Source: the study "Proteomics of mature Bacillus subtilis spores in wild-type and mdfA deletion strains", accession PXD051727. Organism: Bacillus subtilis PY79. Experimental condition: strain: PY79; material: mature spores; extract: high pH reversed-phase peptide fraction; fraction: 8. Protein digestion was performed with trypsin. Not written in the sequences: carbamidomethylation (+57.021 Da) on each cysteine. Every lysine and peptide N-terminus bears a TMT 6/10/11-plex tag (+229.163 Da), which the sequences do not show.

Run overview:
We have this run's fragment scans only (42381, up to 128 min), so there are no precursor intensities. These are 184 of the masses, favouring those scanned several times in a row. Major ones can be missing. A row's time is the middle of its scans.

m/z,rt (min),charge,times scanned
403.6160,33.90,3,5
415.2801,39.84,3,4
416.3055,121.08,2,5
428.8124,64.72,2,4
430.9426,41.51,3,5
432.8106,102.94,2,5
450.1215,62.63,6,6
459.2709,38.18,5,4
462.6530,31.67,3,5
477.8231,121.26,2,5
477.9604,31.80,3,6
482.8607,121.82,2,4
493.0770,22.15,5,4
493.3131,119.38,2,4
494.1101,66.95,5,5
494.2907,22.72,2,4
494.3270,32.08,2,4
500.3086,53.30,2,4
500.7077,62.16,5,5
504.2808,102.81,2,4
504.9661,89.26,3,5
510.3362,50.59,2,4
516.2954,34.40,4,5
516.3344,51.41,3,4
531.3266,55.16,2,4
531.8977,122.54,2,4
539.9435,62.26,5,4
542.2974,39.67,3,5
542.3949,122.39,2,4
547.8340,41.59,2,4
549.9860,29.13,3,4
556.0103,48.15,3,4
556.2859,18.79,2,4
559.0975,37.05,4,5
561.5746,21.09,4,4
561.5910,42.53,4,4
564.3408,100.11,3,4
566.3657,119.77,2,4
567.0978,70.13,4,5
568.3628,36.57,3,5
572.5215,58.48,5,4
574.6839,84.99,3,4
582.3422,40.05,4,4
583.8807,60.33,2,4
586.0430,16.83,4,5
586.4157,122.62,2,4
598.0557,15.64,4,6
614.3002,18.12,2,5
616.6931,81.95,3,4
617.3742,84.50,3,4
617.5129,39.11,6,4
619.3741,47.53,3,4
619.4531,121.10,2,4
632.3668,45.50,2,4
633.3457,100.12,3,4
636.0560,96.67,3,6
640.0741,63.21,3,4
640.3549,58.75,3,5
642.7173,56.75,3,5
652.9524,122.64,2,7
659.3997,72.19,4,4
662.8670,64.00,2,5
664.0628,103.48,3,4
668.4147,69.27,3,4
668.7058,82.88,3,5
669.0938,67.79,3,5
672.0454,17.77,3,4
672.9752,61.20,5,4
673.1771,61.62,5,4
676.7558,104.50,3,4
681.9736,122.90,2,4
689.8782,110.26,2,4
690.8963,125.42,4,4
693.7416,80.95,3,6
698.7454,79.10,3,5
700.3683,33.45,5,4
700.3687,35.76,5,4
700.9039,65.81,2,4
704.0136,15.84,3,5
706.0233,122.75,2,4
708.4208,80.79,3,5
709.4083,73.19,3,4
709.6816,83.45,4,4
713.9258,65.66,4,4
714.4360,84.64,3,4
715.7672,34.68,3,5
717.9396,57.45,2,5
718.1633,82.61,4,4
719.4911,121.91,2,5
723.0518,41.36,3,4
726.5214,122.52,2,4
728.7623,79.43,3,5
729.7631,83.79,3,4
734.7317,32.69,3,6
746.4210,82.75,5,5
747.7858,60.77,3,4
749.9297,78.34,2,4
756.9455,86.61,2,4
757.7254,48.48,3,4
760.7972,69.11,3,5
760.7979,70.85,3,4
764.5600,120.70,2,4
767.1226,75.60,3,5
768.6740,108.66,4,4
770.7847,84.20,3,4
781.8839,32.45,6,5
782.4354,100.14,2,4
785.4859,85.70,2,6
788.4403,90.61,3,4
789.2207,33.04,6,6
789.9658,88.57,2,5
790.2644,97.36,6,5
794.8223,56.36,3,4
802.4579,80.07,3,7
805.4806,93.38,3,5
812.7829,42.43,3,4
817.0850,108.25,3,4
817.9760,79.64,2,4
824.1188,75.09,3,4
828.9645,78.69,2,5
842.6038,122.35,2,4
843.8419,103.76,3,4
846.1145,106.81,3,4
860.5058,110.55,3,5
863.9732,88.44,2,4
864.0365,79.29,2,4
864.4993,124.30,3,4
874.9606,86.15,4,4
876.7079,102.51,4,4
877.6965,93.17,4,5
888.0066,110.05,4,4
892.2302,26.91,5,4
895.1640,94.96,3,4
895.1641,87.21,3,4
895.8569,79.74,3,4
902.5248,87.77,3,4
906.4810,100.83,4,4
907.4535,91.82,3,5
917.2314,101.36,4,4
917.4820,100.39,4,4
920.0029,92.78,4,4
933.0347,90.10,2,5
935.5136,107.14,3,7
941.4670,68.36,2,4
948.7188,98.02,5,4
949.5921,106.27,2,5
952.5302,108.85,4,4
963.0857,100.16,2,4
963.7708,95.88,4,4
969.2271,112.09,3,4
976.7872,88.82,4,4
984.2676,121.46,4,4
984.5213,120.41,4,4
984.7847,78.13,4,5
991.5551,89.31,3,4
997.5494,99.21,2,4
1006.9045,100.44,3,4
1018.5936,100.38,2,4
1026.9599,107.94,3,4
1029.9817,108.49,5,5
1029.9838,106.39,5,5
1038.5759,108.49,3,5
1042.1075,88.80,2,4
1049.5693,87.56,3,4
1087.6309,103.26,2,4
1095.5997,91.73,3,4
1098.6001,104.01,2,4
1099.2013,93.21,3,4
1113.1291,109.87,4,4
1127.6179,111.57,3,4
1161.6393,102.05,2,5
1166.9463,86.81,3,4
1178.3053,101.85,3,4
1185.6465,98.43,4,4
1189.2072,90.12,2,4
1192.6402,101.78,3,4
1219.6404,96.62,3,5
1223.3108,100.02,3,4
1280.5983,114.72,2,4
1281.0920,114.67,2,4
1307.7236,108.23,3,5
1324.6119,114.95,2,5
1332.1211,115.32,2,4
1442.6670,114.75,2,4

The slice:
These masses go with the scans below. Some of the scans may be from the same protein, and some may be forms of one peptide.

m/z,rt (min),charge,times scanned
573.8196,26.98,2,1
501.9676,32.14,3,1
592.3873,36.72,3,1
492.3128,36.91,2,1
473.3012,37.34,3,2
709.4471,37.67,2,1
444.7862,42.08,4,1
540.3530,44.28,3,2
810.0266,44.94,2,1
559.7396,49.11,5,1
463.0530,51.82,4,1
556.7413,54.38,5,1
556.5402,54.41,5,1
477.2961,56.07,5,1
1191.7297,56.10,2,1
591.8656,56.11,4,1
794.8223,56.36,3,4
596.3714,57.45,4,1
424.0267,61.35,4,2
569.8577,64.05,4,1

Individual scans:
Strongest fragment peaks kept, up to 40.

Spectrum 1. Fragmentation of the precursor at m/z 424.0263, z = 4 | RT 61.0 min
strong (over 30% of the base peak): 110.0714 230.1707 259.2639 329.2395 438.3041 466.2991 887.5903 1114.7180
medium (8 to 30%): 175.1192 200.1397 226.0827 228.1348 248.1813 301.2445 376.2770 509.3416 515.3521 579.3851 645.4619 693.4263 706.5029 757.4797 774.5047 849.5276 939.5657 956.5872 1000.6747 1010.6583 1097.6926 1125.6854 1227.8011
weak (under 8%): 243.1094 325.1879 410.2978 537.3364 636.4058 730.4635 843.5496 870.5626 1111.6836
Explained peaks: 175.1192 = y1 +R | 645.4619 = y3 +IK | 774.5047 = y4 +E | 887.5903 = y5 +L | 1000.6747 = y6 +I | 1114.7180 = y7 +N | 1227.8011 = y8 +I | 329.2395 = b1 +V | 466.2991 = b2 +H | 579.3851 = b3 +I | 693.4263 = b4 +N | 515.3521 = y2-NH3 | 757.4797 = y4-NH3 | 870.5626 = y5-NH3 | 1097.6926 = y7-NH3 | 301.2445 = a1 | 438.3041 = a2 | 200.1397 = internal IN-CO | 228.1348 = internal IN | 110.0714 = immonium H | 230.1707 = intact tag
Hits:
1. VHINILEIKR [99%]
Source protein: Small ribosomal subunit protein uS3 (rpsC, P21465)

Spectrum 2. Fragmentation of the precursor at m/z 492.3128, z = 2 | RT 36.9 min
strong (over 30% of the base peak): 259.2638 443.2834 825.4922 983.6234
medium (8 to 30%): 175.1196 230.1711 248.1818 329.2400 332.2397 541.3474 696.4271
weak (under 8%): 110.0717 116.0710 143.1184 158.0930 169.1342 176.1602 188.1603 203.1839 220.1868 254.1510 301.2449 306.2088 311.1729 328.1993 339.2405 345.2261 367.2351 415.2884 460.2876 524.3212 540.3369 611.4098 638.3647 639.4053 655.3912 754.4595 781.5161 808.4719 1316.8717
Explained peaks: 175.1196 = y1 +R | 345.2261 = y3 +GL | 541.3474 = y5 +PV | 655.3912 = y6 +N | 328.1993 = y6^2 | 329.2400 = b1 +V | 443.2834 = b2 +N | 540.3369 = b3 +P | 639.4053 = b4 +V | 696.4271 = b5 +G | 158.0930 = y1-NH3 | 524.3212 = y5-NH3 | 638.3647 = y6-NH3 | 301.2449 = a1 | 415.2884 = a2 | 611.4098 = a4 | 983.6234 = precursor | 254.1510 = internal PVG | 311.1729 = internal NPV | 367.2351 = internal PVGL | 230.1711 = intact tag
Hits:
1. VNPVGLR [99%]
Source protein: Small ribosomal subunit protein uS3 (rpsC, P21465)

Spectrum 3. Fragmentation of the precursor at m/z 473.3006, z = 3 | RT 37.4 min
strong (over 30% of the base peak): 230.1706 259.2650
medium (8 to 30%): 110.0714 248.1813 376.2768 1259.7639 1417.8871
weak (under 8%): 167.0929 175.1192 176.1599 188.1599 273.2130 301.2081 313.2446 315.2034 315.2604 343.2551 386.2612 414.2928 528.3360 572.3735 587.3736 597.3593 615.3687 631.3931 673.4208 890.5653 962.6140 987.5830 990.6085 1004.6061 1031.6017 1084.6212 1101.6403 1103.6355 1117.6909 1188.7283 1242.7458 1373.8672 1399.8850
Explained peaks: 175.1192 = y1 +R | 890.5653 = y6 | 1004.6061 = y7 +N | 1117.6909 = y8 +L | 301.2081 = b1 +A | 414.2928 = b2 +L | 528.3360 = b3 +N | 615.3687 = b4 +S | 572.3735 = y3-NH3 | 673.4208 = y4-NH3 | 987.5830 = y7-NH3 | 597.3593 = b4-H2O | 273.2130 = a1 | 587.3736 = a4 | 1417.8871 = precursor | 230.1706 = intact tag
Hits:
1. ALNSLTGKR [90%]
Source protein: Small ribosomal subunit protein uS3 (rpsC, P21465)

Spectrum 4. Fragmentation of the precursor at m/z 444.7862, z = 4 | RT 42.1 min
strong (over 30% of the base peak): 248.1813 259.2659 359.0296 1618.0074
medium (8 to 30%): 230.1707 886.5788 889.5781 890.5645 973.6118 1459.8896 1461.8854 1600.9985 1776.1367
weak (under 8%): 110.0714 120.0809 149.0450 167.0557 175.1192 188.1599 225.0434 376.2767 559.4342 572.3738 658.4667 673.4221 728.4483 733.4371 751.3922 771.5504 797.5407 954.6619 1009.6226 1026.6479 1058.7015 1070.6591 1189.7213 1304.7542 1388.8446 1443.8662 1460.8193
Against scan 3, the neutral mass is about 358.24 Da heavier. Shared peaks include that scan's y1 and y6. Moved by the same mass: that scan's b3 to 886.5788 (b4 here), b4 to 973.6118 (b5 here).
Explained peaks: 175.1192 = y1 +R | 890.5645 = y6 | 1189.7213 = y9 +ALN(deam) | 658.4667 = b2 +KA | 771.5504 = b3 +L | 886.5788 = b4 +N(deam) | 973.6118 = b5 +S | 572.3738 = y3-NH3 | 673.4221 = y4-NH3 | 559.4342 = a1 | 1776.1367 = precursor | 230.1707 = intact tag
Hits:
1. KALN(deam)SLTGKR [99%]
Source protein: Small ribosomal subunit protein uS3 (rpsC, P21465)

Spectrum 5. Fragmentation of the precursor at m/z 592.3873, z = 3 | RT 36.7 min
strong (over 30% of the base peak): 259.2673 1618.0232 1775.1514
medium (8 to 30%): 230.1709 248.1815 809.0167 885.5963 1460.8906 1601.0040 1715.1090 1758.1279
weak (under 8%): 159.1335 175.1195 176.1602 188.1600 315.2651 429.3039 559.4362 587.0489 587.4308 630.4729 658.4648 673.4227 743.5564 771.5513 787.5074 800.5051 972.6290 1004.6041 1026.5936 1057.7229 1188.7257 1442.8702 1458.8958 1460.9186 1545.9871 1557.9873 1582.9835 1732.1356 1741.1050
Compared with scan 4, the neutral mass is about 0.98 Da lighter. The peaks in common include that scan's b2, b3 and y1. Moved by the same mass: scan 4's b4 to 885.5963, b5 to 972.6290, y9 to 1188.7257.
Explained peaks: 175.1195 = y1 +R | 1004.6041 = y7 | 1188.7257 = y9 +AL | 587.4308 = b1 +K | 658.4648 = b2 +A | 771.5513 = b3 +L | 885.5963 = b4 +N | 972.6290 = b5 +S | 673.4227 = y4-NH3 | 559.4362 = a1 | 630.4729 = a2 | 743.5564 = a3 | 1775.1514 = precursor | 230.1709 = intact tag
Hits:
1. KALNSLTGKR [99%]
Source protein: Small ribosomal subunit protein uS3 (rpsC, P21465)

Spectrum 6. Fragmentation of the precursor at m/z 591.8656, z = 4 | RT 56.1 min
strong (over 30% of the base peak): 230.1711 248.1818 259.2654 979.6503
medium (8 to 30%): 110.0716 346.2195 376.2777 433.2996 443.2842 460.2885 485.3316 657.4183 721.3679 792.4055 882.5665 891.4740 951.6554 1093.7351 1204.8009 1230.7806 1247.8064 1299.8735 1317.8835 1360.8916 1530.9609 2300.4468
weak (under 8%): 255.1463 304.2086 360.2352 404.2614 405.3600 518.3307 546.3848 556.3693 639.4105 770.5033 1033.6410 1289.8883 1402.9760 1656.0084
Explained peaks: none
Hits: no reliable match

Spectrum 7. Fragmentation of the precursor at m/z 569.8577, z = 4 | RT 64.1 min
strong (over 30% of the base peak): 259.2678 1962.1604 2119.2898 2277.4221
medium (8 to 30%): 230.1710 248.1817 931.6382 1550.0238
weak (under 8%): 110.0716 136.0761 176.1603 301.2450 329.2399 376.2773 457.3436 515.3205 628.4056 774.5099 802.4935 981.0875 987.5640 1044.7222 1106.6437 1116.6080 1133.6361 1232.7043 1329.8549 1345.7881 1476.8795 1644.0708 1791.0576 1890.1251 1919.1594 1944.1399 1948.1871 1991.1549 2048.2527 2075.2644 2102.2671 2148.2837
Explained peaks: 376.2773 = y1 +K | 931.6382 = y4 +PTK | 1044.7222 = y5 +L | 1329.8549 = y8 +GEV | 1948.1871 = y12 | 329.2399 = b1 +V | 515.3205 = b2 +W | 628.4056 = b3 +I | 1133.6361 = b7 | 1232.7043 = b8 +V | 1345.7881 = b9 +L | 987.5640 = b6-NH3 | 1116.6080 = b7-NH3 | 301.2450 = a1 | 136.0761 = immonium Y | 230.1710 = intact tag
Hits:
1. VWIYRGEVLPTKK [90%]
Source protein: Small ribosomal subunit protein uS3 (rpsC, P21465)

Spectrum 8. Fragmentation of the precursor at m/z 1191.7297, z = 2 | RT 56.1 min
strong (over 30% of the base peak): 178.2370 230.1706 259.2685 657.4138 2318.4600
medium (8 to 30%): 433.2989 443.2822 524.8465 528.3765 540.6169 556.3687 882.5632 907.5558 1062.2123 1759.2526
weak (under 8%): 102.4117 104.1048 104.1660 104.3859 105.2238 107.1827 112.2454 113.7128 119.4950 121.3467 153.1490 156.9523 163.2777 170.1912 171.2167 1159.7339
Explained peaks: 433.2989 = y2 +GK | 443.2822 = b2 +VN | 556.3687 = b3 +I | 657.4138 = b4 +T | 907.5558 = b6 +IH | 882.5632 = y7-CH4SO | 528.3765 = a3 | 1159.7339 = precursor-CH4SO^2 | 230.1706 = intact tag
Hits:
1. VNITIHTAKPGM(ox)VIGK [90%]
Source protein: Small ribosomal subunit protein uS3 (rpsC, P21465)

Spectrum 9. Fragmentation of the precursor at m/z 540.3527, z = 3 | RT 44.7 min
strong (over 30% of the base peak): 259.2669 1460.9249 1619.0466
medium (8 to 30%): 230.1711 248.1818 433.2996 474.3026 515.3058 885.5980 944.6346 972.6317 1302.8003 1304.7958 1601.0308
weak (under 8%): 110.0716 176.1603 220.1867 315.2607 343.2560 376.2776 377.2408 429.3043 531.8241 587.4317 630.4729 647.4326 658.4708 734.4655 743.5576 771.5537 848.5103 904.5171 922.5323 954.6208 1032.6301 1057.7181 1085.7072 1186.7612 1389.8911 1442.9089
Relative to scan 5, this peptide measures about 156.10 Da lighter. Shared peaks include scan 5's b1, b2, b3, b4 and b5. Shifted by that mass: scan 5's y7 to 848.5103 (y6 here), y9 to 1032.6301 (y8 here).
Explained peaks: 376.2776 = y1 +K | 433.2996 = y2 +G | 647.4326 = y4 +LT | 734.4655 = y5 +S | 848.5103 = y6 +N | 1032.6301 = y8 +AL | 587.4317 = b1 +K | 658.4708 = b2 +A | 771.5537 = b3 +L | 885.5980 = b4 +N | 972.6317 = b5 +S | 1085.7072 = b6 +L | 1186.7612 = b7 +T | 954.6208 = b5-H2O | 630.4729 = a2 | 743.5576 = a3 | 944.6346 = a5 | 1057.7181 = a6 | 1619.0466 = precursor | 230.1711 = intact tag
Hits:
1. KALNSLTGK [99%]
Source protein: Small ribosomal subunit protein uS3 (rpsC, P21465)

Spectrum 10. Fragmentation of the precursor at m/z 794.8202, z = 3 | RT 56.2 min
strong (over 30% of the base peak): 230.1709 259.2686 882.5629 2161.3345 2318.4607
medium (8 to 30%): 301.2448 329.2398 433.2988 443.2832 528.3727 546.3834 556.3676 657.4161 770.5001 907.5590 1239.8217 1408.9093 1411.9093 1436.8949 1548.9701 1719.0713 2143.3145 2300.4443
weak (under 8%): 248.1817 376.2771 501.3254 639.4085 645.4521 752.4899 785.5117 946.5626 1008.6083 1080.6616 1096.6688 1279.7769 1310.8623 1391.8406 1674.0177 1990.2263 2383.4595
The same neutral mass as scan 8, at another charge and at about the same time. The peaks in common include that scan's b2, b3, b4, b6 and y2.
Explained peaks: 376.2771 = y1 +K | 433.2988 = y2 +G | 546.3834 = y3 +I | 645.4521 = y4 +V | 946.5626 = y7 +PGM(ox) | 329.2398 = b1 +V | 443.2832 = b2 +N | 556.3676 = b3 +I | 657.4161 = b4 +T | 770.5001 = b5 +I | 907.5590 = b6 +H | 1008.6083 = b7 +T | 1436.8949 = b9 +AK | 785.5117 = y6-CH4SO | 882.5629 = y7-CH4SO | 1239.8217 = y8-CH4SO | 1310.8623 = y9-CH4SO | 1411.9093 = y10-CH4SO | 1548.9701 = y11-CH4SO | 1990.2263 = y15-CH4SO | 639.4085 = b4-H2O | 752.4899 = b5-H2O | 1674.0177 = b12-CH4SO | 301.2448 = a1 | 528.3727 = a3 | 1408.9093 = a9 | 230.1709 = intact tag
Hits:
1. VNITIHTAKPGM(ox)VIGK [99%]
Source protein: Small ribosomal subunit protein uS3 (rpsC, P21465)

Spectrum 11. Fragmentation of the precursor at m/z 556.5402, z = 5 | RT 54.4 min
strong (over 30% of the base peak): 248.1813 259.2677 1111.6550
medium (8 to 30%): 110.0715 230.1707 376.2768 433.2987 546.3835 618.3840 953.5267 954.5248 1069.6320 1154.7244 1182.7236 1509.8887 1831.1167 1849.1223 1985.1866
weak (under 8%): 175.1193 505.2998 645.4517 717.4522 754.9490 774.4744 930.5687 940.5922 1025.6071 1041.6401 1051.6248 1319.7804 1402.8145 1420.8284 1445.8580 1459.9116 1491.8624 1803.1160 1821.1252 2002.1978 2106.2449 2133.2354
Compared with scan 10, the neutral mass is about 396.23 Da heavier. The peaks in common include scan 10's y1, y2, y3 and y4.
Explained peaks: 376.2768 = y1 +K | 433.2987 = y2 +G | 546.3835 = y3 +I | 645.4517 = y4 +V | 930.5687 = y7 +PGM | 1459.9116 = y10 +TAK | 1069.6320 = b8 | 1182.7236 = b9 +I | 1319.7804 = b10 +H | 1420.8284 = b11 +T | 1491.8624 = b12 +A | 1849.1223 = b13 +K | 1051.6248 = b8-H2O | 1402.8145 = b11-H2O | 1831.1167 = b13-H2O | 1985.1866 = b15-H2O | 1041.6401 = a8 | 1154.7244 = a9 | 1821.1252 = a13 | 110.0715 = immonium H | 230.1707 = intact tag
Hits:
1. AANRVNITIHTAKPGMVIGK [99%]
Source protein: Small ribosomal subunit protein uS3 (rpsC, P21465)

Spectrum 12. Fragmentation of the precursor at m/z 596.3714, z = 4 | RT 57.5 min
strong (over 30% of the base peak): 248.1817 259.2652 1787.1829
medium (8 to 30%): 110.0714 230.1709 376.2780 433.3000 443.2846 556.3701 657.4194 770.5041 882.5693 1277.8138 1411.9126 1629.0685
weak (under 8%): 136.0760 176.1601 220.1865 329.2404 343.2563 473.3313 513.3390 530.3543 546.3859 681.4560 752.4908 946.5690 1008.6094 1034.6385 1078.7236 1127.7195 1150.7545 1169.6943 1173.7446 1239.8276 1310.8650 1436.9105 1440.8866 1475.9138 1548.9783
The same neutral mass as scan 8, in a different charge state. Shared peaks include that scan's b2, b3, b4 and y2.
Explained peaks: 376.2780 = y1 +K | 433.3000 = y2 +G | 546.3859 = y3 +I | 946.5690 = y7 | 1475.9138 = y10 +TAK | 329.2404 = b1 +V | 443.2846 = b2 +N | 556.3701 = b3 +I | 657.4194 = b4 +T | 770.5041 = b5 +I | 1008.6094 = b7 +HT | 1436.9105 = b9 +AK | 882.5693 = y7-CH4SO | 1239.8276 = y8-CH4SO | 1310.8650 = y9-CH4SO | 1411.9126 = y10-CH4SO | 1548.9783 = y11-CH4SO | 752.4908 = b5-H2O | 530.3543 = internal TAK | 110.0714 = immonium H | 230.1709 = intact tag
Hits:
1. VNITIHTAKPGM(ox)VIGK [90%]
Source protein: Small ribosomal subunit protein uS3 (rpsC, P21465)

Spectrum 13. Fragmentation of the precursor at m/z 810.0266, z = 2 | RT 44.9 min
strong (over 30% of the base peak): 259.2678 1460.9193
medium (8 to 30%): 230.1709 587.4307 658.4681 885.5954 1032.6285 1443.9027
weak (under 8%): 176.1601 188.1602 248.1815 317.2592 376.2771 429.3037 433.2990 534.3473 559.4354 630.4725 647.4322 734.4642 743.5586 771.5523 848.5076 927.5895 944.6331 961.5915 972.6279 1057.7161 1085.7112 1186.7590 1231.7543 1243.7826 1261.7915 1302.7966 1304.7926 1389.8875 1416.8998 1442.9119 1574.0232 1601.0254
Same neutral mass as scan 9, at another charge and at about the same time. The peaks in common include scan 9's b6, b7, y1, y2, y4, y5, y6 and y8.
Explained peaks: 376.2771 = y1 +K | 433.2990 = y2 +G | 534.3473 = y3 +T | 647.4322 = y4 +L | 734.4642 = y5 +S | 848.5076 = y6 +N | 961.5915 = y7 +L | 1032.6285 = y8 +A | 587.4307 = b1 +K | 658.4681 = b2 +A | 771.5523 = b3 +L | 885.5954 = b4 +N | 972.6279 = b5 +S | 1085.7112 = b6 +L | 1186.7590 = b7 +T | 1243.7826 = b8 +G | 559.4354 = a1 | 630.4725 = a2 | 743.5586 = a3 | 944.6331 = a5 | 1057.7161 = a6 | 230.1709 = intact tag
Hits:
1. KALNSLTGK [99%]
Source protein: Small ribosomal subunit protein uS3 (rpsC, P21465)

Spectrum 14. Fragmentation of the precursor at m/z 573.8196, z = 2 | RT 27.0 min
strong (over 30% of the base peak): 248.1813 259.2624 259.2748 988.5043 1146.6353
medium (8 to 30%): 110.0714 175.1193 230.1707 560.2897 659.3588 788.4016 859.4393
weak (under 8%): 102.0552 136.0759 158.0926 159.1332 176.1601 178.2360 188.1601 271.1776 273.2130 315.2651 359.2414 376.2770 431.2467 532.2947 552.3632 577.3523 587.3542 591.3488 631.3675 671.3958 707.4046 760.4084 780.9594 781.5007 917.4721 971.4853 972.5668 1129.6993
Explained peaks: 175.1193 = y1 +R | 359.2414 = y3 +AL | 587.3542 = y5 +VE | 431.2467 = b3 +GGS | 560.2897 = b4 +E | 659.3588 = b5 +V | 788.4016 = b6 +E | 859.4393 = b7 +A | 158.0926 = y1-NH3 | 271.1776 = y2-NH3 | 532.2947 = a4 | 631.3675 = a5 | 760.4084 = a6 | 1146.6353 = precursor | 102.0552 = immonium E | 230.1707 = intact tag
Hits:
1. GGSEVEALR [99%]
Source protein: Small ribosomal subunit protein uS3 (rpsC, P21465)

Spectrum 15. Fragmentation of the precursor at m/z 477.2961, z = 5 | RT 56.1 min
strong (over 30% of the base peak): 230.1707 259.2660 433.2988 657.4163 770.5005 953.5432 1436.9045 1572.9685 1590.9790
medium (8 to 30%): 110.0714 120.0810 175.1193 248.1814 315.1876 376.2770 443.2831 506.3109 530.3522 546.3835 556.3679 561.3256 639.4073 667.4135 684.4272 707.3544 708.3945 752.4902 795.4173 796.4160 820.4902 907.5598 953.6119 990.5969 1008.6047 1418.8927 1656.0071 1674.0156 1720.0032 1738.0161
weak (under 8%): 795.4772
Same neutral mass as scan 8, at another charge and at about the same time. Recurring here: scan 8's b2, b3, b4, b6 and y2.
Explained peaks: 376.2770 = y1 +K | 433.2988 = y2 +G | 546.3835 = y3 +I | 443.2831 = b2 +VN | 556.3679 = b3 +I | 657.4163 = b4 +T | 770.5005 = b5 +I | 907.5598 = b6 +H | 1008.6047 = b7 +T | 1436.9045 = b9 +AK | 1590.9790 = b11 +PG | 1738.0161 = b12 +M(ox) | 639.4073 = b4-H2O | 752.4902 = b5-H2O | 990.5969 = b7-H2O | 1418.8927 = b9-H2O | 1572.9685 = b11-H2O | 1674.0156 = b12-CH4SO | 1720.0032 = b12-H2O | 530.3522 = internal TAK | 667.4135 = internal HTAK | 110.0714 = immonium H | 230.1707 = intact tag
Hits:
1. VNITIHTAKPGM(ox)VIGK [99%]
Source protein: Small ribosomal subunit protein uS3 (rpsC, P21465)

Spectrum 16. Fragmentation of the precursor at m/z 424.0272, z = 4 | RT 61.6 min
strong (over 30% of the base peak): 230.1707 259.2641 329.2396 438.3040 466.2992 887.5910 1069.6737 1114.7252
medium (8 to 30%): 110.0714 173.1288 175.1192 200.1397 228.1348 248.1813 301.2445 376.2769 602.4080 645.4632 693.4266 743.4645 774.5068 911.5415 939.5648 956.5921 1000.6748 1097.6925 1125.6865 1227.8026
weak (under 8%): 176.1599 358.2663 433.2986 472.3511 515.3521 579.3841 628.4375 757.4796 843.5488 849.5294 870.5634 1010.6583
The same precursor as scan 1. Recurring here: that scan's b4, y1, y3, y4, y5, y6, y7 and y8.
Explained peaks: 175.1192 = y1 +R | 645.4632 = y3 +IK | 774.5068 = y4 +E | 887.5910 = y5 +L | 1000.6748 = y6 +I | 1114.7252 = y7 +N | 1227.8026 = y8 +I | 329.2396 = b1 +V | 466.2992 = b2 +H | 579.3841 = b3 +I | 693.4266 = b4 +N | 515.3521 = y2-NH3 | 628.4375 = y3-NH3 | 757.4796 = y4-NH3 | 870.5634 = y5-NH3 | 1097.6925 = y7-NH3 | 301.2445 = a1 | 438.3040 = a2 | 200.1397 = internal IN-CO | 228.1348 = internal IN | 110.0714 = immonium H | 230.1707 = intact tag
Hits:
1. VHINILEIKR [99%]
Source protein: Small ribosomal subunit protein uS3 (rpsC, P21465)

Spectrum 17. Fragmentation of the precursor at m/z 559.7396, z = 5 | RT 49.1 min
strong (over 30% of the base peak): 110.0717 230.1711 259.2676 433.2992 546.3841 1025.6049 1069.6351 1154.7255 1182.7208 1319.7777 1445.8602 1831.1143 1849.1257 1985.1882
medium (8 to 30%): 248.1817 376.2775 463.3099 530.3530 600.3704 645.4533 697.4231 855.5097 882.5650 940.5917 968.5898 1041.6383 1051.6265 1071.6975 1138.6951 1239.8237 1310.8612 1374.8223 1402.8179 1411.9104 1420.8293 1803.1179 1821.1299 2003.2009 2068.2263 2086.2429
Relative to scan 11, the neutral mass is about 16.00 Da heavier. Recurring here: scan 11's b9, b10, b11, b13, y1, y2, y3 and y4.
Explained peaks: 376.2775 = y1 +K | 433.2992 = y2 +G | 546.3841 = y3 +I | 645.4533 = y4 +V | 855.5097 = b6 | 968.5898 = b7 +I | 1069.6351 = b8 +T | 1182.7208 = b9 +I | 1319.7777 = b10 +H | 1420.8293 = b11 +T | 1849.1257 = b13 +AK | 2003.2009 = b15 +PG | 882.5650 = y7-CH4SO | 1239.8237 = y8-CH4SO | 1310.8612 = y9-CH4SO | 1411.9104 = y10-CH4SO | 1051.6265 = b8-H2O | 1402.8179 = b11-H2O | 1831.1143 = b13-H2O | 1985.1882 = b15-H2O | 2086.2429 = b16-CH4SO | 940.5917 = a7 | 1041.6383 = a8 | 1154.7255 = a9 | 1821.1299 = a13 | 530.3530 = internal TAK | 110.0717 = immonium H | 230.1711 = intact tag
Hits:
1. AANRVNITIHTAKPGM(ox)VIGK [99%]
Source protein: Small ribosomal subunit protein uS3 (rpsC, P21465)

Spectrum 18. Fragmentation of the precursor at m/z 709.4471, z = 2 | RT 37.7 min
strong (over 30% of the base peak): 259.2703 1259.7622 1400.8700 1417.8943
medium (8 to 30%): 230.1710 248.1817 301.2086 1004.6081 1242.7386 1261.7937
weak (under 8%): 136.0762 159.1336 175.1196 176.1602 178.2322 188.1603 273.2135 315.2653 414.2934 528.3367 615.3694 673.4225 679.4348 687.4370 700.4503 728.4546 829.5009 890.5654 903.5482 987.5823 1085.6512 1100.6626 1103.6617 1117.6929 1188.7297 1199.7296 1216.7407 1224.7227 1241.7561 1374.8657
The same neutral mass as scan 3, in a different charge state and at about the same time. The peaks in common include scan 3's b1, b2, b3, b4, y1, y6, y7 and y8.
Explained peaks: 175.1196 = y1 +R | 890.5654 = y6 | 1004.6081 = y7 +N | 1117.6929 = y8 +L | 301.2086 = b1 +A | 414.2934 = b2 +L | 528.3367 = b3 +N | 615.3694 = b4 +S | 728.4546 = b5 +L | 829.5009 = b6 +T | 673.4225 = y4-NH3 | 987.5823 = y7-NH3 | 1100.6626 = y8-NH3 | 273.2135 = a1 | 700.4503 = precursor-H2O^2 | 1417.8943 = precursor | 230.1710 = intact tag
Hits:
1. ALNSLTGKR [99%]
Source protein: Small ribosomal subunit protein uS3 (rpsC, P21465)

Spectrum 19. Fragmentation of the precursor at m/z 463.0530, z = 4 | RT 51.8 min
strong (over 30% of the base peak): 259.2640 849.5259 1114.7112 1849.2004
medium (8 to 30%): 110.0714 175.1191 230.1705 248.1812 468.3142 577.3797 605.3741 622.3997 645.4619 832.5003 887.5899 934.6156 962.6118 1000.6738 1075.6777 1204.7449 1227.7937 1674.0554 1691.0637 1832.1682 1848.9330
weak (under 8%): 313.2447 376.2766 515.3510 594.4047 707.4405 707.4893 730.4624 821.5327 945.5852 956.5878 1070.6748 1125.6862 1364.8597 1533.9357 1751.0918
Relative to scan 16, the neutral mass is about 156.10 Da heavier. Shared peaks include scan 16's y1, y3, y5, y6, y7 and y8. Shifted by that mass: scan 16's b2 to 622.3997 (b3 here), b4 to 849.5259 (b5 here).
Explained peaks: 175.1191 = y1 +R | 645.4619 = y3 +IK | 887.5899 = y5 +LE | 1000.6738 = y6 +I | 1114.7112 = y7 +N | 1227.7937 = y8 +I | 1364.8597 = y9 +H | 622.3997 = b3 +RVH | 849.5259 = b5 +IN | 962.6118 = b6 +I | 1204.7449 = b8 +LE | 515.3510 = y2-NH3 | 468.3142 = b2-NH3 | 605.3741 = b3-NH3 | 832.5003 = b5-NH3 | 945.5852 = b6-NH3 | 594.4047 = a3 | 821.5327 = a5 | 934.6156 = a6 | 1849.2004 = precursor | 110.0714 = immonium H | 230.1705 = intact tag
Hits:
1. RVHINILEIKR [99%]
Source protein: Small ribosomal subunit protein uS3 (rpsC, P21465)

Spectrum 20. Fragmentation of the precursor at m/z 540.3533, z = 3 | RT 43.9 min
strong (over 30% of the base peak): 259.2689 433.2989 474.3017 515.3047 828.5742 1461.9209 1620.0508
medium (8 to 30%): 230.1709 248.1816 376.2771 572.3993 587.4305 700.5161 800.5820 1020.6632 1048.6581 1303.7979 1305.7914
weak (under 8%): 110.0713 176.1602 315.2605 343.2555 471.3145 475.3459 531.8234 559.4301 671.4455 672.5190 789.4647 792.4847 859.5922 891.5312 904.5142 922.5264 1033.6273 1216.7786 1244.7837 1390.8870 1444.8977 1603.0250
Same neutral mass as scan 13, at another charge. Shared peaks include that scan's b1, y1 and y2.
Explained peaks: 376.2771 = y1 +K | 433.2989 = y2 +G | 587.4305 = b1 +K | 559.4301 = a1 | 230.1709 = intact tag
Hits:
1. KALNSLTGK [90%]
Source protein: Small ribosomal subunit protein uS3 (rpsC, P21465)

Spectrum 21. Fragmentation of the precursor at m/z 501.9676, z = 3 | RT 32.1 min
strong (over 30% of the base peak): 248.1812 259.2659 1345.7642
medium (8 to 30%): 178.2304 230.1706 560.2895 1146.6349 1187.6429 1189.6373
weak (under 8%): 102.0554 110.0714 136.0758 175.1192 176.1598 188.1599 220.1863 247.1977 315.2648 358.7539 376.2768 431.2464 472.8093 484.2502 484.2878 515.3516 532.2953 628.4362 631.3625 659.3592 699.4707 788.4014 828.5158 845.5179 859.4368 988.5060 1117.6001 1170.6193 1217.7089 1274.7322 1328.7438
Against scan 14, the neutral mass is about 357.26 Da heavier. Shared peaks include scan 14's b3, b4, b5, b6 and b7.
Explained peaks: 376.2768 = y1 +K | 358.7539 = y4^2 +ALR | 472.8093 = y6^2 +VE | 1217.7089 = y9 +GSE | 431.2464 = b3 +GGS | 560.2895 = b4 +E | 659.3592 = b5 +V | 788.4014 = b6 +E | 859.4368 = b7 +A | 515.3516 = y2-NH3 | 628.4362 = y3-NH3 | 699.4707 = y4-NH3 | 828.5158 = y5-NH3 | 532.2953 = a4 | 631.3625 = a5 | 102.0554 = immonium E | 230.1706 = intact tag
Hits:
1. GGSEVEALRK [99%]
Source protein: Small ribosomal subunit protein uS3 (rpsC, P21465)

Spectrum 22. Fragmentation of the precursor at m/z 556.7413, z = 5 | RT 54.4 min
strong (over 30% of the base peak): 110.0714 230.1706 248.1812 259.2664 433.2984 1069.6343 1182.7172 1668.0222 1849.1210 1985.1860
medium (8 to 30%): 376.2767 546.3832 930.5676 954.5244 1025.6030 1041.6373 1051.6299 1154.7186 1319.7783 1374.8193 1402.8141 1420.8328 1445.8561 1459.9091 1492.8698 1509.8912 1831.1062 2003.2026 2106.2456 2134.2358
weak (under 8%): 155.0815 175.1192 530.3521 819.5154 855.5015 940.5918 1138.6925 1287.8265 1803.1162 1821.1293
Explained peaks: 376.2767 = y1 +K | 433.2984 = y2 +G | 546.3832 = y3 +I | 930.5676 = y7 | 1287.8265 = y8 +K | 1459.9091 = y10 +TA | 855.5015 = b6 | 1069.6343 = b8 +IT | 1182.7172 = b9 +I | 1319.7783 = b10 +H | 1420.8328 = b11 +T | 1849.1210 = b13 +AK | 2003.2026 = b15 +PG | 2134.2358 = b16 +M | 1138.6925 = y17-NH3^2 | 1051.6299 = b8-H2O | 1402.8141 = b11-H2O | 1831.1062 = b13-H2O | 1985.1860 = b15-H2O | 1041.6373 = a8 | 1154.7186 = a9 | 1821.1293 = a13 | 2106.2456 = a16 | 155.0815 = internal PG | 530.3521 = internal TAK | 110.0714 = immonium H | 230.1706 = intact tag
Hits:
1. AANRVNITIHTAKPGMVIGK isolated at M+1 [99%]
Source protein: Small ribosomal subunit protein uS3 (rpsC, P21465)

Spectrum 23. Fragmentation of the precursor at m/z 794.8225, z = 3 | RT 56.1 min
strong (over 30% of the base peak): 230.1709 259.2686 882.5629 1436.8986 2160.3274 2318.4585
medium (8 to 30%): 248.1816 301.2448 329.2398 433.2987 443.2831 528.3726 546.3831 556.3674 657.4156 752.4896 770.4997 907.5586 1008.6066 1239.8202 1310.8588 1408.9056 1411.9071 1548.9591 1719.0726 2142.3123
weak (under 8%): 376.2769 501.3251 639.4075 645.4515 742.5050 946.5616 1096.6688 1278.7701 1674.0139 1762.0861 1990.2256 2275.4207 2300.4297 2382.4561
Same neutral mass as scan 8, in a different charge state and at about the same time. Shared peaks include that scan's b2, b3, b4, b6 and y2.
Explained peaks: 376.2769 = y1 +K | 433.2987 = y2 +G | 546.3831 = y3 +I | 645.4515 = y4 +V | 946.5616 = y7 +PGM(ox) | 329.2398 = b1 +V | 443.2831 = b2 +N | 556.3674 = b3 +I | 657.4156 = b4 +T | 770.4997 = b5 +I | 907.5586 = b6 +H | 1008.6066 = b7 +T | 1436.8986 = b9 +AK | 882.5629 = y7-CH4SO | 1239.8202 = y8-CH4SO | 1310.8588 = y9-CH4SO | 1411.9071 = y10-CH4SO | 1548.9591 = y11-CH4SO | 1990.2256 = y15-CH4SO | 639.4075 = b4-H2O | 752.4896 = b5-H2O | 1674.0139 = b12-CH4SO | 301.2448 = a1 | 528.3726 = a3 | 742.5050 = a5 | 1408.9056 = a9 | 2382.4561 = precursor | 230.1709 = intact tag
Hits:
1. VNITIHTAKPGM(ox)VIGK [99%]
Source protein: Small ribosomal subunit protein uS3 (rpsC, P21465)

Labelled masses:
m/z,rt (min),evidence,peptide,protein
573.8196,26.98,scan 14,GGSEVEALR,rpsC
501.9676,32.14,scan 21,GGSEVEALRK,rpsC
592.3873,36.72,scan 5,KALNSLTGKR,rpsC
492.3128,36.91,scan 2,VNPVGLR,rpsC
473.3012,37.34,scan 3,ALNSLTGKR,rpsC
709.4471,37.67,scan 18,ALNSLTGKR,rpsC
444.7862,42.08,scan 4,KALN(deam)SLTGKR,rpsC
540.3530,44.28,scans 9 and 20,KALNSLTGK,rpsC
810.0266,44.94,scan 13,KALNSLTGK,rpsC
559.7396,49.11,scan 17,AANRVNITIHTAKPGM(ox)VIGK,rpsC
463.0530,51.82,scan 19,RVHINILEIKR,rpsC
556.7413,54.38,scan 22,AANRVNITIHTAKPGMVIGK isolated at M+1,rpsC
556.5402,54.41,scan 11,AANRVNITIHTAKPGMVIGK,rpsC
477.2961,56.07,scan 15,VNITIHTAKPGM(ox)VIGK,rpsC
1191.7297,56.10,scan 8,VNITIHTAKPGM(ox)VIGK,rpsC
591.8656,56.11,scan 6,not assigned,-
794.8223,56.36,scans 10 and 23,VNITIHTAKPGM(ox)VIGK,rpsC
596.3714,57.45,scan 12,VNITIHTAKPGM(ox)VIGK,rpsC
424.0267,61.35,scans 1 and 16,VHINILEIKR,rpsC
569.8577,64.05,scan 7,VWIYRGEVLPTKK,rpsC

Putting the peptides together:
- Scans 1, 2, 3, 4, 5, 7, 8, 9, 10, 11, 12, 13, 14, 15, 16, 17, 18, 19, 20, 21, 22 and 23: 11 peptides of Small ribosomal subunit protein uS3 (rpsC, P21465). These scans cover residues 5-11, 59-107 and 199-211 of its 218 residues.